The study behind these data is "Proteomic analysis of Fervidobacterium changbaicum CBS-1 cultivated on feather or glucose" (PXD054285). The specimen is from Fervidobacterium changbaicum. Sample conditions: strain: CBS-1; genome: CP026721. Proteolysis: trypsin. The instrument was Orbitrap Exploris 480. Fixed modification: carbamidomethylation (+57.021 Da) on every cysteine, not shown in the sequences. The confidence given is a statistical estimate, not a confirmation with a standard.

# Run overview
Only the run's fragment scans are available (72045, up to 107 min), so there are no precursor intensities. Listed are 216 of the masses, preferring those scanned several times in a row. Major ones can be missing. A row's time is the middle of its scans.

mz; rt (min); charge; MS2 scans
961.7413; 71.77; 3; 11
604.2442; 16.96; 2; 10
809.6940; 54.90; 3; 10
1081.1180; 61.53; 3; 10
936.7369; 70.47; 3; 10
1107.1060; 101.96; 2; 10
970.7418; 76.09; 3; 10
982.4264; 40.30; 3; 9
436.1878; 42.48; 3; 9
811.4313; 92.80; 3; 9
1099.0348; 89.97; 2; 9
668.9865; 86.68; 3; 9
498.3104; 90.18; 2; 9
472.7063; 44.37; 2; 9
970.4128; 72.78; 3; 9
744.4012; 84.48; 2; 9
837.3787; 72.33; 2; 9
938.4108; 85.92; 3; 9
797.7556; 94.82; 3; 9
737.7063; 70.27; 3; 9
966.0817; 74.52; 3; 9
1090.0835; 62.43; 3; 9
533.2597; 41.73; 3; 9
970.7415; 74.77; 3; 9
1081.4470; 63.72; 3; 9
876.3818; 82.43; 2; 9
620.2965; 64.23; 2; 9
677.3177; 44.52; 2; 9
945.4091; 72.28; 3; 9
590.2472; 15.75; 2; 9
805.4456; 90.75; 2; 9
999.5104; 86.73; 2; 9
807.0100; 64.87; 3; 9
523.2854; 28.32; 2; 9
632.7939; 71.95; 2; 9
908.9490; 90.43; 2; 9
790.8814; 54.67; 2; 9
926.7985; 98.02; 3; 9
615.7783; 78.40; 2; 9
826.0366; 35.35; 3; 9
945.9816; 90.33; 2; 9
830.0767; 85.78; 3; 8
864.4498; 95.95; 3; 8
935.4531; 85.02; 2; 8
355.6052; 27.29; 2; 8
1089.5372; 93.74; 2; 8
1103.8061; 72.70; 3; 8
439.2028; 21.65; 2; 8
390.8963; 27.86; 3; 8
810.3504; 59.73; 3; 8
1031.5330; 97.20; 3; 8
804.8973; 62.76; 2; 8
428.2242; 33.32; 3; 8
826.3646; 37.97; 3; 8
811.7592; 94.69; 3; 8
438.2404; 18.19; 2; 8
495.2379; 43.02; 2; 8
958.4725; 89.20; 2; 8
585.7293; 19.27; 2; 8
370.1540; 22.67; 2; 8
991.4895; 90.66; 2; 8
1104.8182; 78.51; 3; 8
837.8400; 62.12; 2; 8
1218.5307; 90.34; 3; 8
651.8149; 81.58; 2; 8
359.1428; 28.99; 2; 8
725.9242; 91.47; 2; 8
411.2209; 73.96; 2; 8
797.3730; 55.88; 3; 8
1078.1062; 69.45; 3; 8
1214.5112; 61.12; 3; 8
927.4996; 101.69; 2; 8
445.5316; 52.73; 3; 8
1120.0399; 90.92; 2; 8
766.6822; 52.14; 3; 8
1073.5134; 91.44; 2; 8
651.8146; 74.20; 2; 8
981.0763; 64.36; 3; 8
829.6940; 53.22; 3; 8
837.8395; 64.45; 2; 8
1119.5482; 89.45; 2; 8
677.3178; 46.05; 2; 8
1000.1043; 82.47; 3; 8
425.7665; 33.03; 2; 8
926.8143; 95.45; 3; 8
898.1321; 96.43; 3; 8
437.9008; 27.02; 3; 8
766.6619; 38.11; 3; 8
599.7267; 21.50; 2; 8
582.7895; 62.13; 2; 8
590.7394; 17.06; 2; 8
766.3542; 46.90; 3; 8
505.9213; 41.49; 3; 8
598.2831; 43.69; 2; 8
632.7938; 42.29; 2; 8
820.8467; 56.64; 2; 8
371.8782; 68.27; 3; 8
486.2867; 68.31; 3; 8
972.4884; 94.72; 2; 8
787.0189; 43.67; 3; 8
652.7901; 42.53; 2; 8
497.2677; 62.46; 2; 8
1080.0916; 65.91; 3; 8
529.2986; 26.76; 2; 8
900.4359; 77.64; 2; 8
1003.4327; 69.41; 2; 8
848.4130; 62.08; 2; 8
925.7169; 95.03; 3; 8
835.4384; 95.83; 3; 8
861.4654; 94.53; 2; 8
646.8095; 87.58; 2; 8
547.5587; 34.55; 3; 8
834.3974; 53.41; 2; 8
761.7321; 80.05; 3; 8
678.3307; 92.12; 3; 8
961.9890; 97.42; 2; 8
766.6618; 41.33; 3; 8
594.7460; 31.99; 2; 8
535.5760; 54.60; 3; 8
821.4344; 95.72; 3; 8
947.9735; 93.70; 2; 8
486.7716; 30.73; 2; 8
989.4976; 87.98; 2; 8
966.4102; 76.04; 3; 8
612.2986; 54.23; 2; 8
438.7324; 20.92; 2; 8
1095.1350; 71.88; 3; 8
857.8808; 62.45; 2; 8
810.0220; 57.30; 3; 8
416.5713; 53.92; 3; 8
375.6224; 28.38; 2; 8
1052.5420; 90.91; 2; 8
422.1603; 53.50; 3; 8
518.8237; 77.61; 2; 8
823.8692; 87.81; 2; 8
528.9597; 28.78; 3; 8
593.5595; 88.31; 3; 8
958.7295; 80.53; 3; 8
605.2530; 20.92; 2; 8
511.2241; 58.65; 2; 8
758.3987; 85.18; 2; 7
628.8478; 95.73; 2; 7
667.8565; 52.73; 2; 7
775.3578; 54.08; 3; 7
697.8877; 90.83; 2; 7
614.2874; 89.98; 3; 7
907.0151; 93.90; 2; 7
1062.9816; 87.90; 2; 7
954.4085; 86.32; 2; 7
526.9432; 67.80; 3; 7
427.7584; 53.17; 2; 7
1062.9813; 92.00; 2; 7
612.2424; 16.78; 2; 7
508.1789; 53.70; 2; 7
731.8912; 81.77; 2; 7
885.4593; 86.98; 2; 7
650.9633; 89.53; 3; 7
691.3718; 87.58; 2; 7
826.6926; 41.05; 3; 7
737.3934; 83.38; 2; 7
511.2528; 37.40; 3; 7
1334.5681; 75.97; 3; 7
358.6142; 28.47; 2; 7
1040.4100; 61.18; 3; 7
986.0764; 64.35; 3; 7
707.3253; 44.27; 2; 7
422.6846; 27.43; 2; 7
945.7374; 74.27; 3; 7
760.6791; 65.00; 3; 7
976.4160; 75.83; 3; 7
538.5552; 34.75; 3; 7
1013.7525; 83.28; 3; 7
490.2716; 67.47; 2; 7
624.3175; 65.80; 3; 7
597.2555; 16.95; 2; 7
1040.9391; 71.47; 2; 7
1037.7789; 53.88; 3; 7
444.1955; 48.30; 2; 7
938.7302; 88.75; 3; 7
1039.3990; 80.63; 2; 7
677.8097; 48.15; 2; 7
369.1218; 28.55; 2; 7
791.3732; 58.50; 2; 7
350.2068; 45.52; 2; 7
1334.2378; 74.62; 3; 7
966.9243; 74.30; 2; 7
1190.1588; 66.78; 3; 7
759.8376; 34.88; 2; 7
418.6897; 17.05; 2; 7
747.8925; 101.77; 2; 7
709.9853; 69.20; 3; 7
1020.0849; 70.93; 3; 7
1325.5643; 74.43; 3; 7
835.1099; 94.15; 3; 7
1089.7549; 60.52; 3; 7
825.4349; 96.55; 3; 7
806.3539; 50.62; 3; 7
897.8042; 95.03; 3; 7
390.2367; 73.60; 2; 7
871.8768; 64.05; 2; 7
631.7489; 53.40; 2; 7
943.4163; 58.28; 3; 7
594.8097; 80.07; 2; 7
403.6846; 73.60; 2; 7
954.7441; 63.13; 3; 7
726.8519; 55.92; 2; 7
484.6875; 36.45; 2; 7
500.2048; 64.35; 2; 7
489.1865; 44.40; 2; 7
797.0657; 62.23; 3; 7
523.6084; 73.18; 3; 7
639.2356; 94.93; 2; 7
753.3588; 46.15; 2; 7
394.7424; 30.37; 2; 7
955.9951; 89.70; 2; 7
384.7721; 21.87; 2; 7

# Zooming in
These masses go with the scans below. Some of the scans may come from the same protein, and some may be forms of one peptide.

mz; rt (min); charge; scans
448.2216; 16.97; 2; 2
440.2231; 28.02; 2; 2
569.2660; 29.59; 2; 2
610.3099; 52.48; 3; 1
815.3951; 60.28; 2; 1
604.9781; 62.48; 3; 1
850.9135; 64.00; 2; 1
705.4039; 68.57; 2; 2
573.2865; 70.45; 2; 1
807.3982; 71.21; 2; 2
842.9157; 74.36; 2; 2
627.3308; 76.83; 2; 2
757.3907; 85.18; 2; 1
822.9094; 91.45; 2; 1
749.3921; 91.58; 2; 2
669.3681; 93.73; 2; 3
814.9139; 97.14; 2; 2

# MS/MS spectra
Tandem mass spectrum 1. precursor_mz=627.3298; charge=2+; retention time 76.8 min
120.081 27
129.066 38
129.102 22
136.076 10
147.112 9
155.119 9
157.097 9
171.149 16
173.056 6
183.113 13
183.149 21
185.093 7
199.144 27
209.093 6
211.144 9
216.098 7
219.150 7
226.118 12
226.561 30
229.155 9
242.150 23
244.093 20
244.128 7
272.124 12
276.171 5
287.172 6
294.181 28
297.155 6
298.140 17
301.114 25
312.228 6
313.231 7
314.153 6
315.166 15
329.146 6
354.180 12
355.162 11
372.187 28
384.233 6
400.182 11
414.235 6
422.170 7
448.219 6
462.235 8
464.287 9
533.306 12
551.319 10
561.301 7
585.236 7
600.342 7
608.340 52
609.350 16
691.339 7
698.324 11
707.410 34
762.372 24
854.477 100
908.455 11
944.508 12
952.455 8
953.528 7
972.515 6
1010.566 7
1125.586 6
Fragment annotation:
- y8, 854.48
- y6, 608.34
- b2, 129.07
- y7, 707.41
- a5, 372.19
- y2, 294.18
- imm(F), 120.08
- b4, 301.11
- y1-H2O, 129.10
- b3, 244.09
- GSGI internal, 315.17
- DGV internal, 272.12
- y5-H2O, 533.31
- VGS-H2O internal, 226.12
- b5, 400.18
- y5, 551.32
- y1, 147.11
- y4, 464.29
- GV internal, 157.10
- a3, 216.10
- y10, 1010.57
- VGS internal, 244.13
- DG internal, 173.06
- y11, 1125.59
- y2-H2O, 276.17
Shortlist:
* GADGVFVGSGIFK [99%]

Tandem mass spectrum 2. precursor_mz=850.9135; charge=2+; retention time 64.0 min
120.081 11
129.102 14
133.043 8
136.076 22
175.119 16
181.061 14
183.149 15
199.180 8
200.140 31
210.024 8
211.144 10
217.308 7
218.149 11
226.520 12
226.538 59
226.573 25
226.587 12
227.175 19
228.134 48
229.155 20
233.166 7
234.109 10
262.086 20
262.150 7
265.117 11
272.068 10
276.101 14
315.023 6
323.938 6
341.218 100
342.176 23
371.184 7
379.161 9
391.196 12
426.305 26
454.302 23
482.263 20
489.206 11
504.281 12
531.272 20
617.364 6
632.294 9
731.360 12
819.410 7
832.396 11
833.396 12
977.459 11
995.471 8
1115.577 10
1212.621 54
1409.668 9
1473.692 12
Fragment annotation:
- y10, 1212.62
- b2, 228.13
- a2, 200.14
- b3, 342.18
- imm(Y), 136.08
- y4, 482.26
- y1-H2O, 129.10
- PYEEIV internal, 731.36
- y12, 1473.69
- y2, 218.15
- b4, 489.21
- y9, 1115.58
- PYEEI internal, 632.29
Shortlist:
* VQNM[Oxidation]PYEEIVTYAK [90%]

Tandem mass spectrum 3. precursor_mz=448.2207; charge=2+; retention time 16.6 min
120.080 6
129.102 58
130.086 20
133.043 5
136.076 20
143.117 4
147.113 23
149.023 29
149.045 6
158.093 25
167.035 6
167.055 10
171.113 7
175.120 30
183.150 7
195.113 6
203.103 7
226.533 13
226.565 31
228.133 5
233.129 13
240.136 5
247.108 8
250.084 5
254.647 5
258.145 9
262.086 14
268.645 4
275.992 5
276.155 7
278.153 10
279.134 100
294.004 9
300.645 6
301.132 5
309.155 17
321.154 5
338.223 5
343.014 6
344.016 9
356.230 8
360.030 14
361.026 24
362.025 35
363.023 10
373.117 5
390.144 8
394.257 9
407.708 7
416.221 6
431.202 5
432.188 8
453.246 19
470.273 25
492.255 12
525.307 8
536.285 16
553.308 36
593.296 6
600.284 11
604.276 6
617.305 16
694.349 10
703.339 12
Fragment annotation:
- y2, 279.13
- b5-CH4SO, 553.31
- b4, 470.27
- imm(Y), 136.08
- b4-NH3, 453.25
- b5^2+, 309.16
- b5, 617.31
- y6-CH4SO, 703.34
- b5-NH3, 600.28
- b3, 356.23
- QNM[Oxidation] internal, 390.14
- parent-CH4SO^2+, 416.22
- b5-NH3^2+, 300.65
- y5-CH4SO, 604.28
- b3-H2O, 338.22
Shortlist:
* KVQNM[Oxidation]PY [85%]
* something unlisted [15%]

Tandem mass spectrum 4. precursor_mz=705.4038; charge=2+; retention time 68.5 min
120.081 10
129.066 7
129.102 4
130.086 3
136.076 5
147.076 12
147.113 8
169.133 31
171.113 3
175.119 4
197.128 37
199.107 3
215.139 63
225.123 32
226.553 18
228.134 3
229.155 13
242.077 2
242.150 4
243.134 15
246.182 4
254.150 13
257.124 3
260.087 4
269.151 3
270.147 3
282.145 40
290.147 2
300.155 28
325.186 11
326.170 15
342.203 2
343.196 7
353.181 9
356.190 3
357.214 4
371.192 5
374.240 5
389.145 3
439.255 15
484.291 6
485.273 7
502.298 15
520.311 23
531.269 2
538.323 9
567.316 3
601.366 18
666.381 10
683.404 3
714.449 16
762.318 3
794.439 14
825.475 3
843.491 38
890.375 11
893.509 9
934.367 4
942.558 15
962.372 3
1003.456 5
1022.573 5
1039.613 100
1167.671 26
Fragment annotation:
- y9, 1039.61
- a2, 215.14
- b3-H2O, 282.15
- y7, 843.49
- PV internal, 197.13
- b2-H2O, 225.12
- PV-CO internal, 169.13
- b3, 300.16
- y11, 1167.67
- y9^2+, 520.31
- y5, 601.37
- y6, 714.45
- PVEL internal, 439.26
- y8, 942.56
- PVE internal, 326.17
- y4, 502.30
- b2, 243.13
- y2-NH3, 229.16
- GAPV internal, 325.19
- PVELVQ internal, 666.38
- PVELV internal, 538.32
- b4-H2O, 353.18
- y1, 147.11
- a4, 343.20
- y4-NH3, 485.27
- GA internal, 129.07
- y3, 374.24
- b4, 371.19
- y3-NH3, 357.21
- y1-H2O, 129.10
- IGA internal, 242.15
- y2, 246.18
- VQQ internal, 356.19
- VQ internal, 228.13
- b6, 567.32
- y7-H2O, 825.48
- QQ internal, 257.12
- y1-NH3, 130.09
- IG internal, 171.11
- VEL internal, 342.20
Shortlist:
* EIGAPVELVQQVK [99%]

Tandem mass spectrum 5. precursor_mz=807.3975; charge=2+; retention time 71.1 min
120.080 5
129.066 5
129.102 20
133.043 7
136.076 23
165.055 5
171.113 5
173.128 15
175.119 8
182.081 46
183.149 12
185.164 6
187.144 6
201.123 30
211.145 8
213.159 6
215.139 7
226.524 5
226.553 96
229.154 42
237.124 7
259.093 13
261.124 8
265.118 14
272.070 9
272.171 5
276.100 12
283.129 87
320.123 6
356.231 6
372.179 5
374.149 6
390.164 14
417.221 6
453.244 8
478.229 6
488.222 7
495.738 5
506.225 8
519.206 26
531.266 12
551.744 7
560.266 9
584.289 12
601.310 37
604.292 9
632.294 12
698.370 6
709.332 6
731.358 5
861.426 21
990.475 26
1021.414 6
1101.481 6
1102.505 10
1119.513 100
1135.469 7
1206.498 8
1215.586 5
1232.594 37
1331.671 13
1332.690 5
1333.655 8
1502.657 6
Fragment annotation:
- b9, 1119.51
- y2, 283.13
- y1, 182.08
- b5, 601.31
- b10, 1232.59
- VT internal, 201.12
- b8, 990.48
- PYEE internal, 519.21
- imm(Y), 136.08
- b7, 861.43
- VT-CO internal, 173.13
- PYE internal, 390.16
- y2-H2O, 265.12
- EE internal, 259.09
- b11, 1331.67
- b5-NH3, 584.29
- PYEEI internal, 632.29
- b9-NH3, 1102.51
- b9^2+, 560.27
- b2-NH3, 211.15
- b4-NH3, 453.24
- PY internal, 261.12
- b9-NH3^2+, 551.74
- b3, 356.23
- IV internal, 213.16
- IV-CO internal, 185.16
- b6, 698.37
- QNM internal, 374.15
- EEI internal, 372.18
- b10-NH3, 1215.59
- PYEEIV internal, 731.36
- b8^2+, 495.74
Shortlist:
* KVQNMPYEEIVTY [99%]

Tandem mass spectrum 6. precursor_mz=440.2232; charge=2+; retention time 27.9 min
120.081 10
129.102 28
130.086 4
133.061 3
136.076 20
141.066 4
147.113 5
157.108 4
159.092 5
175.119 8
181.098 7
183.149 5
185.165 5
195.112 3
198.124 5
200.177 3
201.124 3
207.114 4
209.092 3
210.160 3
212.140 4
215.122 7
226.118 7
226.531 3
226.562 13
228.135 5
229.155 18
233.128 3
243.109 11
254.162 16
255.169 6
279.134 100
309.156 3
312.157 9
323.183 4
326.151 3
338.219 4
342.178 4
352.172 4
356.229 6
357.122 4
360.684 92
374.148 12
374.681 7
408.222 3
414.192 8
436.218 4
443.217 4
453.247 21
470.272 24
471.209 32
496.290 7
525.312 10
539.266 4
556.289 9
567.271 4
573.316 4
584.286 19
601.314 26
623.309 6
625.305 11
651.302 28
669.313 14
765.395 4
Relative to scan 3, the neutral mass is about 16.00 Da lighter. Recurring here: that scan's b3, b4 and y2. Shifted by that mass: scan 3's b5 to 601.31.
Fragment annotation:
- y2, 279.13
- b5, 601.31
- b4, 470.27
- b4-NH3, 453.25
- imm(Y), 136.08
- b5-NH3, 584.29
- QNM internal, 374.15
- b3, 356.23
- a5, 573.32
- b3-H2O, 338.22
- VQN internal, 342.18
- b2-H2O, 210.16
- a2, 200.18
Shortlist:
* KVQNMPY [75%]
* something unlisted [25%]

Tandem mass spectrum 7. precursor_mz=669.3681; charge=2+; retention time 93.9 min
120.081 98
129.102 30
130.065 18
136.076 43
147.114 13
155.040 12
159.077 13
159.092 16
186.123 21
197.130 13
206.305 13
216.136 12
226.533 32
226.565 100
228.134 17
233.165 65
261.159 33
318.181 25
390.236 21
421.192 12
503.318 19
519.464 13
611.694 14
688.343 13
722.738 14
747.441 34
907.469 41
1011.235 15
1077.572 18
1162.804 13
Fragment annotation:
- imm(F), 120.08
- a2, 233.17
- y8, 907.47
- y7, 747.44
- b2, 261.16
- y1-H2O, 129.10
- b3, 318.18
- y4, 390.24
- y5, 503.32
- y10, 1077.57
- b6, 688.34
- y1, 147.11
- y2-H2O, 216.14
Shortlist:
* FLGICPFLGVSK [99%]

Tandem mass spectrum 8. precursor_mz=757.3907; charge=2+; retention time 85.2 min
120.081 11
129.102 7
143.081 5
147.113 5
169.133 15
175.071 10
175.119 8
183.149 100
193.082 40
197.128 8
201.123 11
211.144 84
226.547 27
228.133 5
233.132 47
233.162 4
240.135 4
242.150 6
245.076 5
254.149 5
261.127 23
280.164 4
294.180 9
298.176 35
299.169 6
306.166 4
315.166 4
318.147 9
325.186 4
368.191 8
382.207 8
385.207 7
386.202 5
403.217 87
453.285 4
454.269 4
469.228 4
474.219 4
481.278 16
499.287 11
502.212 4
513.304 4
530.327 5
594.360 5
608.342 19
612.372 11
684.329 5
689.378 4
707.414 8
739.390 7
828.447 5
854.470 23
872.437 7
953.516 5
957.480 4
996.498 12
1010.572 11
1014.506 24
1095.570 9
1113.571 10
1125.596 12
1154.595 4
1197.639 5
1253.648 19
Against scan 1, this peptide measures about 260.12 Da heavier. The peaks in common include that scan's y1, y2, y6, y7, y8, y10 and y11.
Fragment annotation:
- a2, 233.13
- b2, 261.13
- y8, 854.47
- y13, 1253.65
- y6, 608.34
- y11, 1125.60
- imm(F), 120.08
- y10, 1010.57
- y2, 294.18
- b3, 318.15
- y7, 707.41
- b2-CH4SO, 197.13
- y1-H2O, 129.10
- LGA internal, 242.15
- y1, 147.11
- b3-CH4SO, 254.15
- GSGI internal, 315.17
- b4-CH4SO, 325.19
Shortlist:
* M[Oxidation]LGADGVFVGSGIFK [99%]

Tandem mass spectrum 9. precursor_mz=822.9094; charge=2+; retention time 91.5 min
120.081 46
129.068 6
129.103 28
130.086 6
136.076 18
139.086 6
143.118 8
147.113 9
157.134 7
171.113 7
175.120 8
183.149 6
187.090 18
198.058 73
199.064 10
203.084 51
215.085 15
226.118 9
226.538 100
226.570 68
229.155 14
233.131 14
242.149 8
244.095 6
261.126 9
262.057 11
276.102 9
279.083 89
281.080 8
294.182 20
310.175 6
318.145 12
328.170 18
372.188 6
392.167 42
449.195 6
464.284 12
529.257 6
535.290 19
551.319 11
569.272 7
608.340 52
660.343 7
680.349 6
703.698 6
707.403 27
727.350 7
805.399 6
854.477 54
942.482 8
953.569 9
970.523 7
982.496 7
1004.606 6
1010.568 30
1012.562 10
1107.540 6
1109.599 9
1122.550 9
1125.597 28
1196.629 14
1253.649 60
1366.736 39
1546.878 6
Compared with scan 8, this peptide measures about 131.04 Da heavier. Recurring here: scan 8's y1, y2, y6, y7, y8, y10, y11 and y13. Shifted by that mass: scan 8's b2 to 392.17 (b3 here).
Fragment annotation:
- b2, 279.08
- y13, 1253.65
- y8, 854.48
- y6, 608.34
- imm(F), 120.08
- b3, 392.17
- y14, 1366.74
- y10, 1010.57
- y11, 1125.60
- y1-H2O, 129.10
- y7, 707.40
- y2, 294.18
- b3-CH4SO, 328.17
- b2-CH4SO, 215.09
- y12, 1196.63
- M[Oxidation]L-CO internal, 233.13
- y4, 464.28
- M[Oxidation]LG internal, 318.15
- y5, 551.32
- M[Oxidation]L internal, 261.13
- y1, 147.11
- LG-CO internal, 143.12
- LGA internal, 242.15
- LG internal, 171.11
- y1-NH3, 130.09
Shortlist:
* MM[Oxidation]LGADGVFVGSGIFK [80%]
* M[Oxidation]MLGADGVFVGSGIFK [15%]
The fragments leave the site open.

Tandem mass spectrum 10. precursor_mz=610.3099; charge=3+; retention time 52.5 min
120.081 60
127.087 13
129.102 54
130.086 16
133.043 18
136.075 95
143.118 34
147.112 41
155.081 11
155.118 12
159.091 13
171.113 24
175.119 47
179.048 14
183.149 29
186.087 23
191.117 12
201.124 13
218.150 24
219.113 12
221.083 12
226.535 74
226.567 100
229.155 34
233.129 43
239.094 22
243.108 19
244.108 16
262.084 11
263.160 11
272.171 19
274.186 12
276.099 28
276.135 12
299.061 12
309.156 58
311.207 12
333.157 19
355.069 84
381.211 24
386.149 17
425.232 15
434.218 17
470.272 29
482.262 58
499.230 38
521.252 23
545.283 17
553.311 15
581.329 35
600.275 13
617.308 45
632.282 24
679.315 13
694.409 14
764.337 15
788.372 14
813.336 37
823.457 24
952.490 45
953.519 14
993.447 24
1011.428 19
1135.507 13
Relative to scan 2, the neutral mass is about 128.10 Da heavier. Recurring here: scan 2's y2 and y4. Shifted by that mass: that scan's b3 to 470.27 (b4 here), b4 to 617.31 (b5 here).
Fragment annotation:
- imm(Y), 136.08
- b5^2+, 309.16
- y4, 482.26
- y1-H2O, 129.10
- y8, 952.49
- b5, 617.31
- y1, 147.11
- y5, 581.33
- b4, 470.27
- y3, 381.21
- y7, 823.46
- y2, 218.15
- y1-NH3, 130.09
- b5-CH4SO, 553.31
- y6, 694.41
- y2-NH3, 201.12
- b9, 1135.51
- b5-NH3, 600.28
Shortlist:
* KVQNM[Oxidation]PYEEIVTYAK [99%]

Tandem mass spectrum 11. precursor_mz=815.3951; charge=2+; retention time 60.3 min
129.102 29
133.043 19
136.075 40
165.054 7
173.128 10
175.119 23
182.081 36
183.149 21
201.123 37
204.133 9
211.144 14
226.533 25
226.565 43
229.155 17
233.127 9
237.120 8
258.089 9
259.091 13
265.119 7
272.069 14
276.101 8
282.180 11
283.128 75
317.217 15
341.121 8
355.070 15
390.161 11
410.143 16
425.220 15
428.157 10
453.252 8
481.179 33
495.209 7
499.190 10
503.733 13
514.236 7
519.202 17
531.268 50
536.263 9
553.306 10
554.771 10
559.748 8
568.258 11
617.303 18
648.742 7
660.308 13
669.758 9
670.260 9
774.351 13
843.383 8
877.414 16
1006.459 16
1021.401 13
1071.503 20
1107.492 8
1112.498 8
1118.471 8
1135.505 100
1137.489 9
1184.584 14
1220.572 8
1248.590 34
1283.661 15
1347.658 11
Against scan 5, the neutral mass is about 16.00 Da heavier. Shared peaks include scan 5's y1 and y2. Moved by the same mass, divided by the ion's charge: that scan's b5 to 617.30, b7 to 877.41, b8 to 1006.46, b8^2+ to 503.73, b9 to 1135.51.
Fragment annotation:
- b9, 1135.51
- y2, 283.13
- imm(Y), 136.08
- y1, 182.08
- b10, 1248.59
- b9-CH4SO, 1071.50
- b5, 617.30
- PYEE internal, 519.20
- b7, 877.41
- b8, 1006.46
- b11-CH4SO, 1283.66
- b10-CH4SO, 1184.58
- b2-NH3, 211.14
- b8^2+, 503.73
- b11, 1347.66
- b9^2+, 568.26
- b5-CH4SO, 553.31
- b9-NH3^2+, 559.75
- b9-NH3, 1118.47
- b4-NH3, 453.25
- y2-H2O, 265.12
Shortlist:
* KVQNM[Oxidation]PYEEIVTY [99%]

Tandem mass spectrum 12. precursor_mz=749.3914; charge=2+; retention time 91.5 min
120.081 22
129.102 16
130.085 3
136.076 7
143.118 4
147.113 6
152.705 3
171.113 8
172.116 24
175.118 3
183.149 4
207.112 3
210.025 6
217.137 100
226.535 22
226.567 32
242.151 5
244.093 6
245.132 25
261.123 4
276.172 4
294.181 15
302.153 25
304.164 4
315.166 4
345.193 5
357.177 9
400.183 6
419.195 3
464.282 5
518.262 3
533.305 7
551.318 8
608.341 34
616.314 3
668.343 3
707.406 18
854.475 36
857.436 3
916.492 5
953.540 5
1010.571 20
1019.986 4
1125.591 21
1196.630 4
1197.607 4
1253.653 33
Compared with scan 8, the neutral mass is about 16.00 Da lighter. The peaks in common include that scan's y1, y2, y6, y7, y8, y10, y11 and y13. Moved by the same mass: that scan's b2 to 245.13, b3 to 302.15.
Fragment annotation:
- a2, 217.14
- y8, 854.48
- y6, 608.34
- y13, 1253.65
- b3, 302.15
- b2, 245.13
- imm(F), 120.08
- y11, 1125.59
- y10, 1010.57
- y7, 707.41
- y1-H2O, 129.10
- y2, 294.18
- LGAD internal, 357.18
- LG internal, 171.11
- y5, 551.32
- y5-H2O, 533.31
- y1, 147.11
- GAD internal, 244.09
- LGA internal, 242.15
- y4, 464.28
- y9, 953.54
- LG-CO internal, 143.12
- y2-H2O, 276.17
- GSGI internal, 315.17
- y12, 1196.63
- GVF internal, 304.16
- DGVF internal, 419.20
- y1-NH3, 130.09
Shortlist:
* MLGADGVFVGSGIFK [99%]

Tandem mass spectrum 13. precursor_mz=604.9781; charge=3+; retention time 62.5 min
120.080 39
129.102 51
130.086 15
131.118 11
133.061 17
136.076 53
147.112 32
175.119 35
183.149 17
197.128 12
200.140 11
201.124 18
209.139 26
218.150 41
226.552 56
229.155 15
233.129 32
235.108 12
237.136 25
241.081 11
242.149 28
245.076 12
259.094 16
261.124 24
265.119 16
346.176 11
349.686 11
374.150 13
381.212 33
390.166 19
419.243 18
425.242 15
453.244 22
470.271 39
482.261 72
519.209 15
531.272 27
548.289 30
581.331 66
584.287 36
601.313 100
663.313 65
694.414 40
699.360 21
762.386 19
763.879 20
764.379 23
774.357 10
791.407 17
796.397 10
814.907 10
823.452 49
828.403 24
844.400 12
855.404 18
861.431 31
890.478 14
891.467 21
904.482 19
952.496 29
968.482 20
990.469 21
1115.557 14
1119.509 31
Relative to scan 10, this peptide measures about 16.00 Da lighter. The peaks in common include scan 10's y1, y2, y3, y4, y5, y6, y7 and y8. Moved by the same mass: scan 10's b5 to 601.31, b9 to 1119.51.
Fragment annotation:
- b5, 601.31
- y4, 482.26
- y5, 581.33
- imm(Y), 136.08
- y1-H2O, 129.10
- y7, 823.45
- y2, 218.15
- y6, 694.41
- b4, 470.27
- b5-NH3, 584.29
- y3, 381.21
- y1, 147.11
- PY-CO internal, 233.13
- b7, 861.43
- b9, 1119.51
- y8, 952.50
- PY internal, 261.12
- b4-NH3, 453.24
- b8, 990.47
- PYE internal, 390.17
- y2-NH3, 201.12
- TY internal, 265.12
- EE internal, 259.09
- y1-NH3, 130.09
- PYEE internal, 519.21
- y9, 1115.56
- QNM internal, 374.15
- b7-NH3, 844.40
- YA internal, 235.11
- b6^2+, 349.69
- y2-H2O, 200.14
- EE-H2O internal, 241.08
Shortlist:
* KVQNMPYEEIVTYAK [99%]

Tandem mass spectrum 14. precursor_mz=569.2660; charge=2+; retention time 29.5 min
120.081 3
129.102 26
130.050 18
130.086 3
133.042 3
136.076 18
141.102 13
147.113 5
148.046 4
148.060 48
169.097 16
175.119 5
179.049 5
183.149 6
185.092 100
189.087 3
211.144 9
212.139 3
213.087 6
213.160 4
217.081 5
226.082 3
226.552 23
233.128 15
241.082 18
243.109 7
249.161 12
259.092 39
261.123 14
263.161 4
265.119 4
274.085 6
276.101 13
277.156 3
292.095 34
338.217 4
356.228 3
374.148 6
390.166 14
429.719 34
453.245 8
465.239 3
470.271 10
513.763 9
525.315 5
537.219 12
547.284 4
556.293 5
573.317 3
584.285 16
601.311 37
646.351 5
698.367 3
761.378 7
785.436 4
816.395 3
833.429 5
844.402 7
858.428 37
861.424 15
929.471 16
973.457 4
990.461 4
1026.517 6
Relative to scan 5, this peptide measures about 476.26 Da lighter. Recurring here: scan 5's b3, b5, b6, b7 and b8.
Fragment annotation:
- y1, 148.06
- y2-H2O, 259.09
- b5, 601.31
- y1-H2O, 130.05
- imm(Y), 136.08
- b5-NH3, 584.29
- b7, 861.42
- PYE internal, 390.17
- y4, 537.22
- b4, 470.27
- b2-NH3, 211.14
- b4-NH3, 453.25
- b7-NH3, 844.40
- QNM internal, 374.15
- a7, 833.43
- b3-H2O, 338.22
- b8, 990.46
- b3, 356.23
- b6, 698.37
- a5, 573.32
Shortlist:
* KVQNMPYEE [99%]

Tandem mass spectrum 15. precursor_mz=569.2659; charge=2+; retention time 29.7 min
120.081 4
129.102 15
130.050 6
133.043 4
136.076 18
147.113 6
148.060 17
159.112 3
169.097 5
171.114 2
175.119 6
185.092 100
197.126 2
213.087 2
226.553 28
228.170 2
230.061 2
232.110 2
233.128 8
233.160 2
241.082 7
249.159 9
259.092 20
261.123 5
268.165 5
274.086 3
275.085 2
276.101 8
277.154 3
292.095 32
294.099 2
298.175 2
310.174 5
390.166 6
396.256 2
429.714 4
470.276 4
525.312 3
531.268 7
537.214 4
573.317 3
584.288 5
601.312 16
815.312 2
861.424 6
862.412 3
The same precursor as scan 14 and at about the same time. Shared peaks include scan 14's b4, b5, b7, y1 and y4.
Fragment annotation:
- y2-H2O, 259.09
- imm(Y), 136.08
- y1, 148.06
- b5, 601.31
- y1-H2O, 130.05
- b7, 861.42
- PYE internal, 390.17
- b5-NH3, 584.29
- b4, 470.28
- y4, 537.21
- a5, 573.32
- b2, 228.17
Shortlist:
* KVQNMPYEE [99%]

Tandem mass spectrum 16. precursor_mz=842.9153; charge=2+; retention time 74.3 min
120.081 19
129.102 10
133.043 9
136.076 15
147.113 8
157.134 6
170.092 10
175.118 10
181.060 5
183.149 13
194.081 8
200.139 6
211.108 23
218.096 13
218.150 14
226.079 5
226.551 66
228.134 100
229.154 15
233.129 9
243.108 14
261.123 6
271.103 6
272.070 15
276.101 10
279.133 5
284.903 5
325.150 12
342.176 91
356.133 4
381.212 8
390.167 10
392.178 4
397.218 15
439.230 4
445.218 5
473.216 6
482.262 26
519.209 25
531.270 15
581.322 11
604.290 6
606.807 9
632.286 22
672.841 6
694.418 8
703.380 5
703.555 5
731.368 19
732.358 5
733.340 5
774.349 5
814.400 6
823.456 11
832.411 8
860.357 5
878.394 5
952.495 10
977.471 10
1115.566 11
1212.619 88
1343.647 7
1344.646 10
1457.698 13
Against scan 2, this peptide measures about 16.00 Da lighter. Shared peaks include that scan's b2, b3, y2, y4, y9 and y10. Moved by the same mass: that scan's b4 to 473.22, y12 to 1457.70.
Fragment annotation:
- b2, 228.13
- b3, 342.18
- y10, 1212.62
- y4, 482.26
- PYEE internal, 519.21
- b2-NH3, 211.11
- imm(Y), 136.08
- QN internal, 243.11
- y2, 218.15
- y12, 1457.70
- b3-NH3, 325.15
- y7, 823.46
- y9, 1115.57
- y5, 581.32
- y11 M+1, 1344.65
- y8, 952.50
- PYE internal, 390.17
- y1-H2O, 129.10
- y10^2+, 606.81
- PY-CO internal, 233.13
- y3, 381.21
- y1, 147.11
- y6, 694.42
- y11, 1343.65
- a2, 200.14
- PY internal, 261.12
- b4, 473.22
- b6, 733.34
- a4, 445.22
Shortlist:
* VQNMPYEEIVTYAK [99%]

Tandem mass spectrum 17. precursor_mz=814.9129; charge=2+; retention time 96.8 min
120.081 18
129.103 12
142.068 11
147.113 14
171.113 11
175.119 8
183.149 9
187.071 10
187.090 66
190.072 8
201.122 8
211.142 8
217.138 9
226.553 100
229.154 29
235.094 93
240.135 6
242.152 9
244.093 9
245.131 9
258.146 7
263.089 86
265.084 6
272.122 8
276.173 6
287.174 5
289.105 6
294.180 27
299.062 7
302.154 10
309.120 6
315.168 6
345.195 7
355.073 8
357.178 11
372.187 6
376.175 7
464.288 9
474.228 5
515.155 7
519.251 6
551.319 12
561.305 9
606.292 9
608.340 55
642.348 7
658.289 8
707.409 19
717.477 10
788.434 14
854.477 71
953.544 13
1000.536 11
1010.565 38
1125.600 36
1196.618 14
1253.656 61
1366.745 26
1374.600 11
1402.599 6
Relative to scan 12, the neutral mass is about 131.04 Da heavier. The peaks in common include scan 12's y6, y7, y8, y9, y10, y11, y12 and y13. Shifted by that mass: scan 12's b2 to 376.18 (b3 here).
Fragment annotation:
- a2, 235.09
- b2, 263.09
- y8, 854.48
- y13, 1253.66
- y6, 608.34
- y10, 1010.57
- y11, 1125.60
- y2, 294.18
- y14, 1366.75
- y7, 707.41
- imm(F), 120.08
- y12, 1196.62
- y1, 147.11
- y9, 953.54
- y5, 551.32
- y1-H2O, 129.10
- LG internal, 171.11
- LGAD internal, 357.18
- MLG internal, 302.15
- AD internal, 187.07
- ML-CO internal, 217.14
- y4, 464.29
- LGA internal, 242.15
- ML internal, 245.13
- GAD internal, 244.09
- DGV internal, 272.12
- b3, 376.18
- SGI internal, 258.15
- GSGI internal, 315.17
- SGI-H2O internal, 240.14
- y2-H2O, 276.17
Shortlist:
* MMLGADGVFVGSGIFK [99%]

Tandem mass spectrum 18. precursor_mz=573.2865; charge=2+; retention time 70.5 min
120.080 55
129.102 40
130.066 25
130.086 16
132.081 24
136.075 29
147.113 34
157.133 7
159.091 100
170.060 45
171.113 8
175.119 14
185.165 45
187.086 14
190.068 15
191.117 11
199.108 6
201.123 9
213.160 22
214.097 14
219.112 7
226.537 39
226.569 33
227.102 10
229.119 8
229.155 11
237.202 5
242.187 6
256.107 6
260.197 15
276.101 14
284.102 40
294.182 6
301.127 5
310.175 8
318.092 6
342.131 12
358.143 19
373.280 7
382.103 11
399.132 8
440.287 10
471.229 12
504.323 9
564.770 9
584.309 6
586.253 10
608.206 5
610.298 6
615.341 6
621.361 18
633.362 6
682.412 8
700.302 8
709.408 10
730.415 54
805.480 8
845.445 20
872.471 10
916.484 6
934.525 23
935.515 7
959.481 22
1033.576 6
Fragment annotation:
- imm(W), 159.09
- y6, 730.42
- b2-NH3, 284.10
- y1-H2O, 129.10
- y1, 147.11
- y8, 959.48
- y7, 845.45
- PEM internal, 358.14
- y1-NH3, 130.09
- y2, 260.20
- DPE internal, 342.13
- PEML internal, 471.23
- parent-NH3^2+, 564.77
- y4, 504.32
- b3-NH3, 399.13
- y3, 373.28
- y5, 633.36
- y2-H2O, 242.19
- PEMLL internal, 584.31
- b2, 301.13
Shortlist:
* WNDPEMLLK [99%]

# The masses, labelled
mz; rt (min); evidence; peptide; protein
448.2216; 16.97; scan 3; KVQNM[Oxidation]PY; pdxS
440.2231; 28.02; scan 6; KVQNMPY (uncertain); pdxS, if the peptide is right
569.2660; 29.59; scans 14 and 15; KVQNMPYEE; pdxS
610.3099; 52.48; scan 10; KVQNM[Oxidation]PYEEIVTYAK; pdxS
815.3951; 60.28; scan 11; KVQNM[Oxidation]PYEEIVTY; pdxS
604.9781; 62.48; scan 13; KVQNMPYEEIVTYAK; pdxS
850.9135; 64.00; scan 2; VQNM[Oxidation]PYEEIVTYAK; pdxS
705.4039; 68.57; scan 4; EIGAPVELVQQVK; pdxS
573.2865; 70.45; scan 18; WNDPEMLLK; pdxS
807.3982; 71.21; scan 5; KVQNMPYEEIVTY; pdxS
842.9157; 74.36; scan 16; VQNMPYEEIVTYAK; pdxS
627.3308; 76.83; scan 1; GADGVFVGSGIFK; pdxS
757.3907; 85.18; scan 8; M[Oxidation]LGADGVFVGSGIFK; pdxS
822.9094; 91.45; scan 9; MM[Oxidation]LGADGVFVGSGIFK (site uncertain); pdxS
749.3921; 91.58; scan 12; MLGADGVFVGSGIFK; pdxS
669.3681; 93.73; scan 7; FLGICPFLGVSK; rnfA
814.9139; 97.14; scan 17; MMLGADGVFVGSGIFK; pdxS

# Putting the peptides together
- Scans 1, 2, 3, 4, 5, 8, 9, 10, 11, 12, 13, 14, 15, 16, 17 and 18: 10 peptides of Pyridoxal 5'-phosphate synthase subunit PdxS (pdxS, A0ABX5QT63). These scans cover residues 172-199, 224-239 and 257-265 of its 291 residues. Scan 6 may belong here too.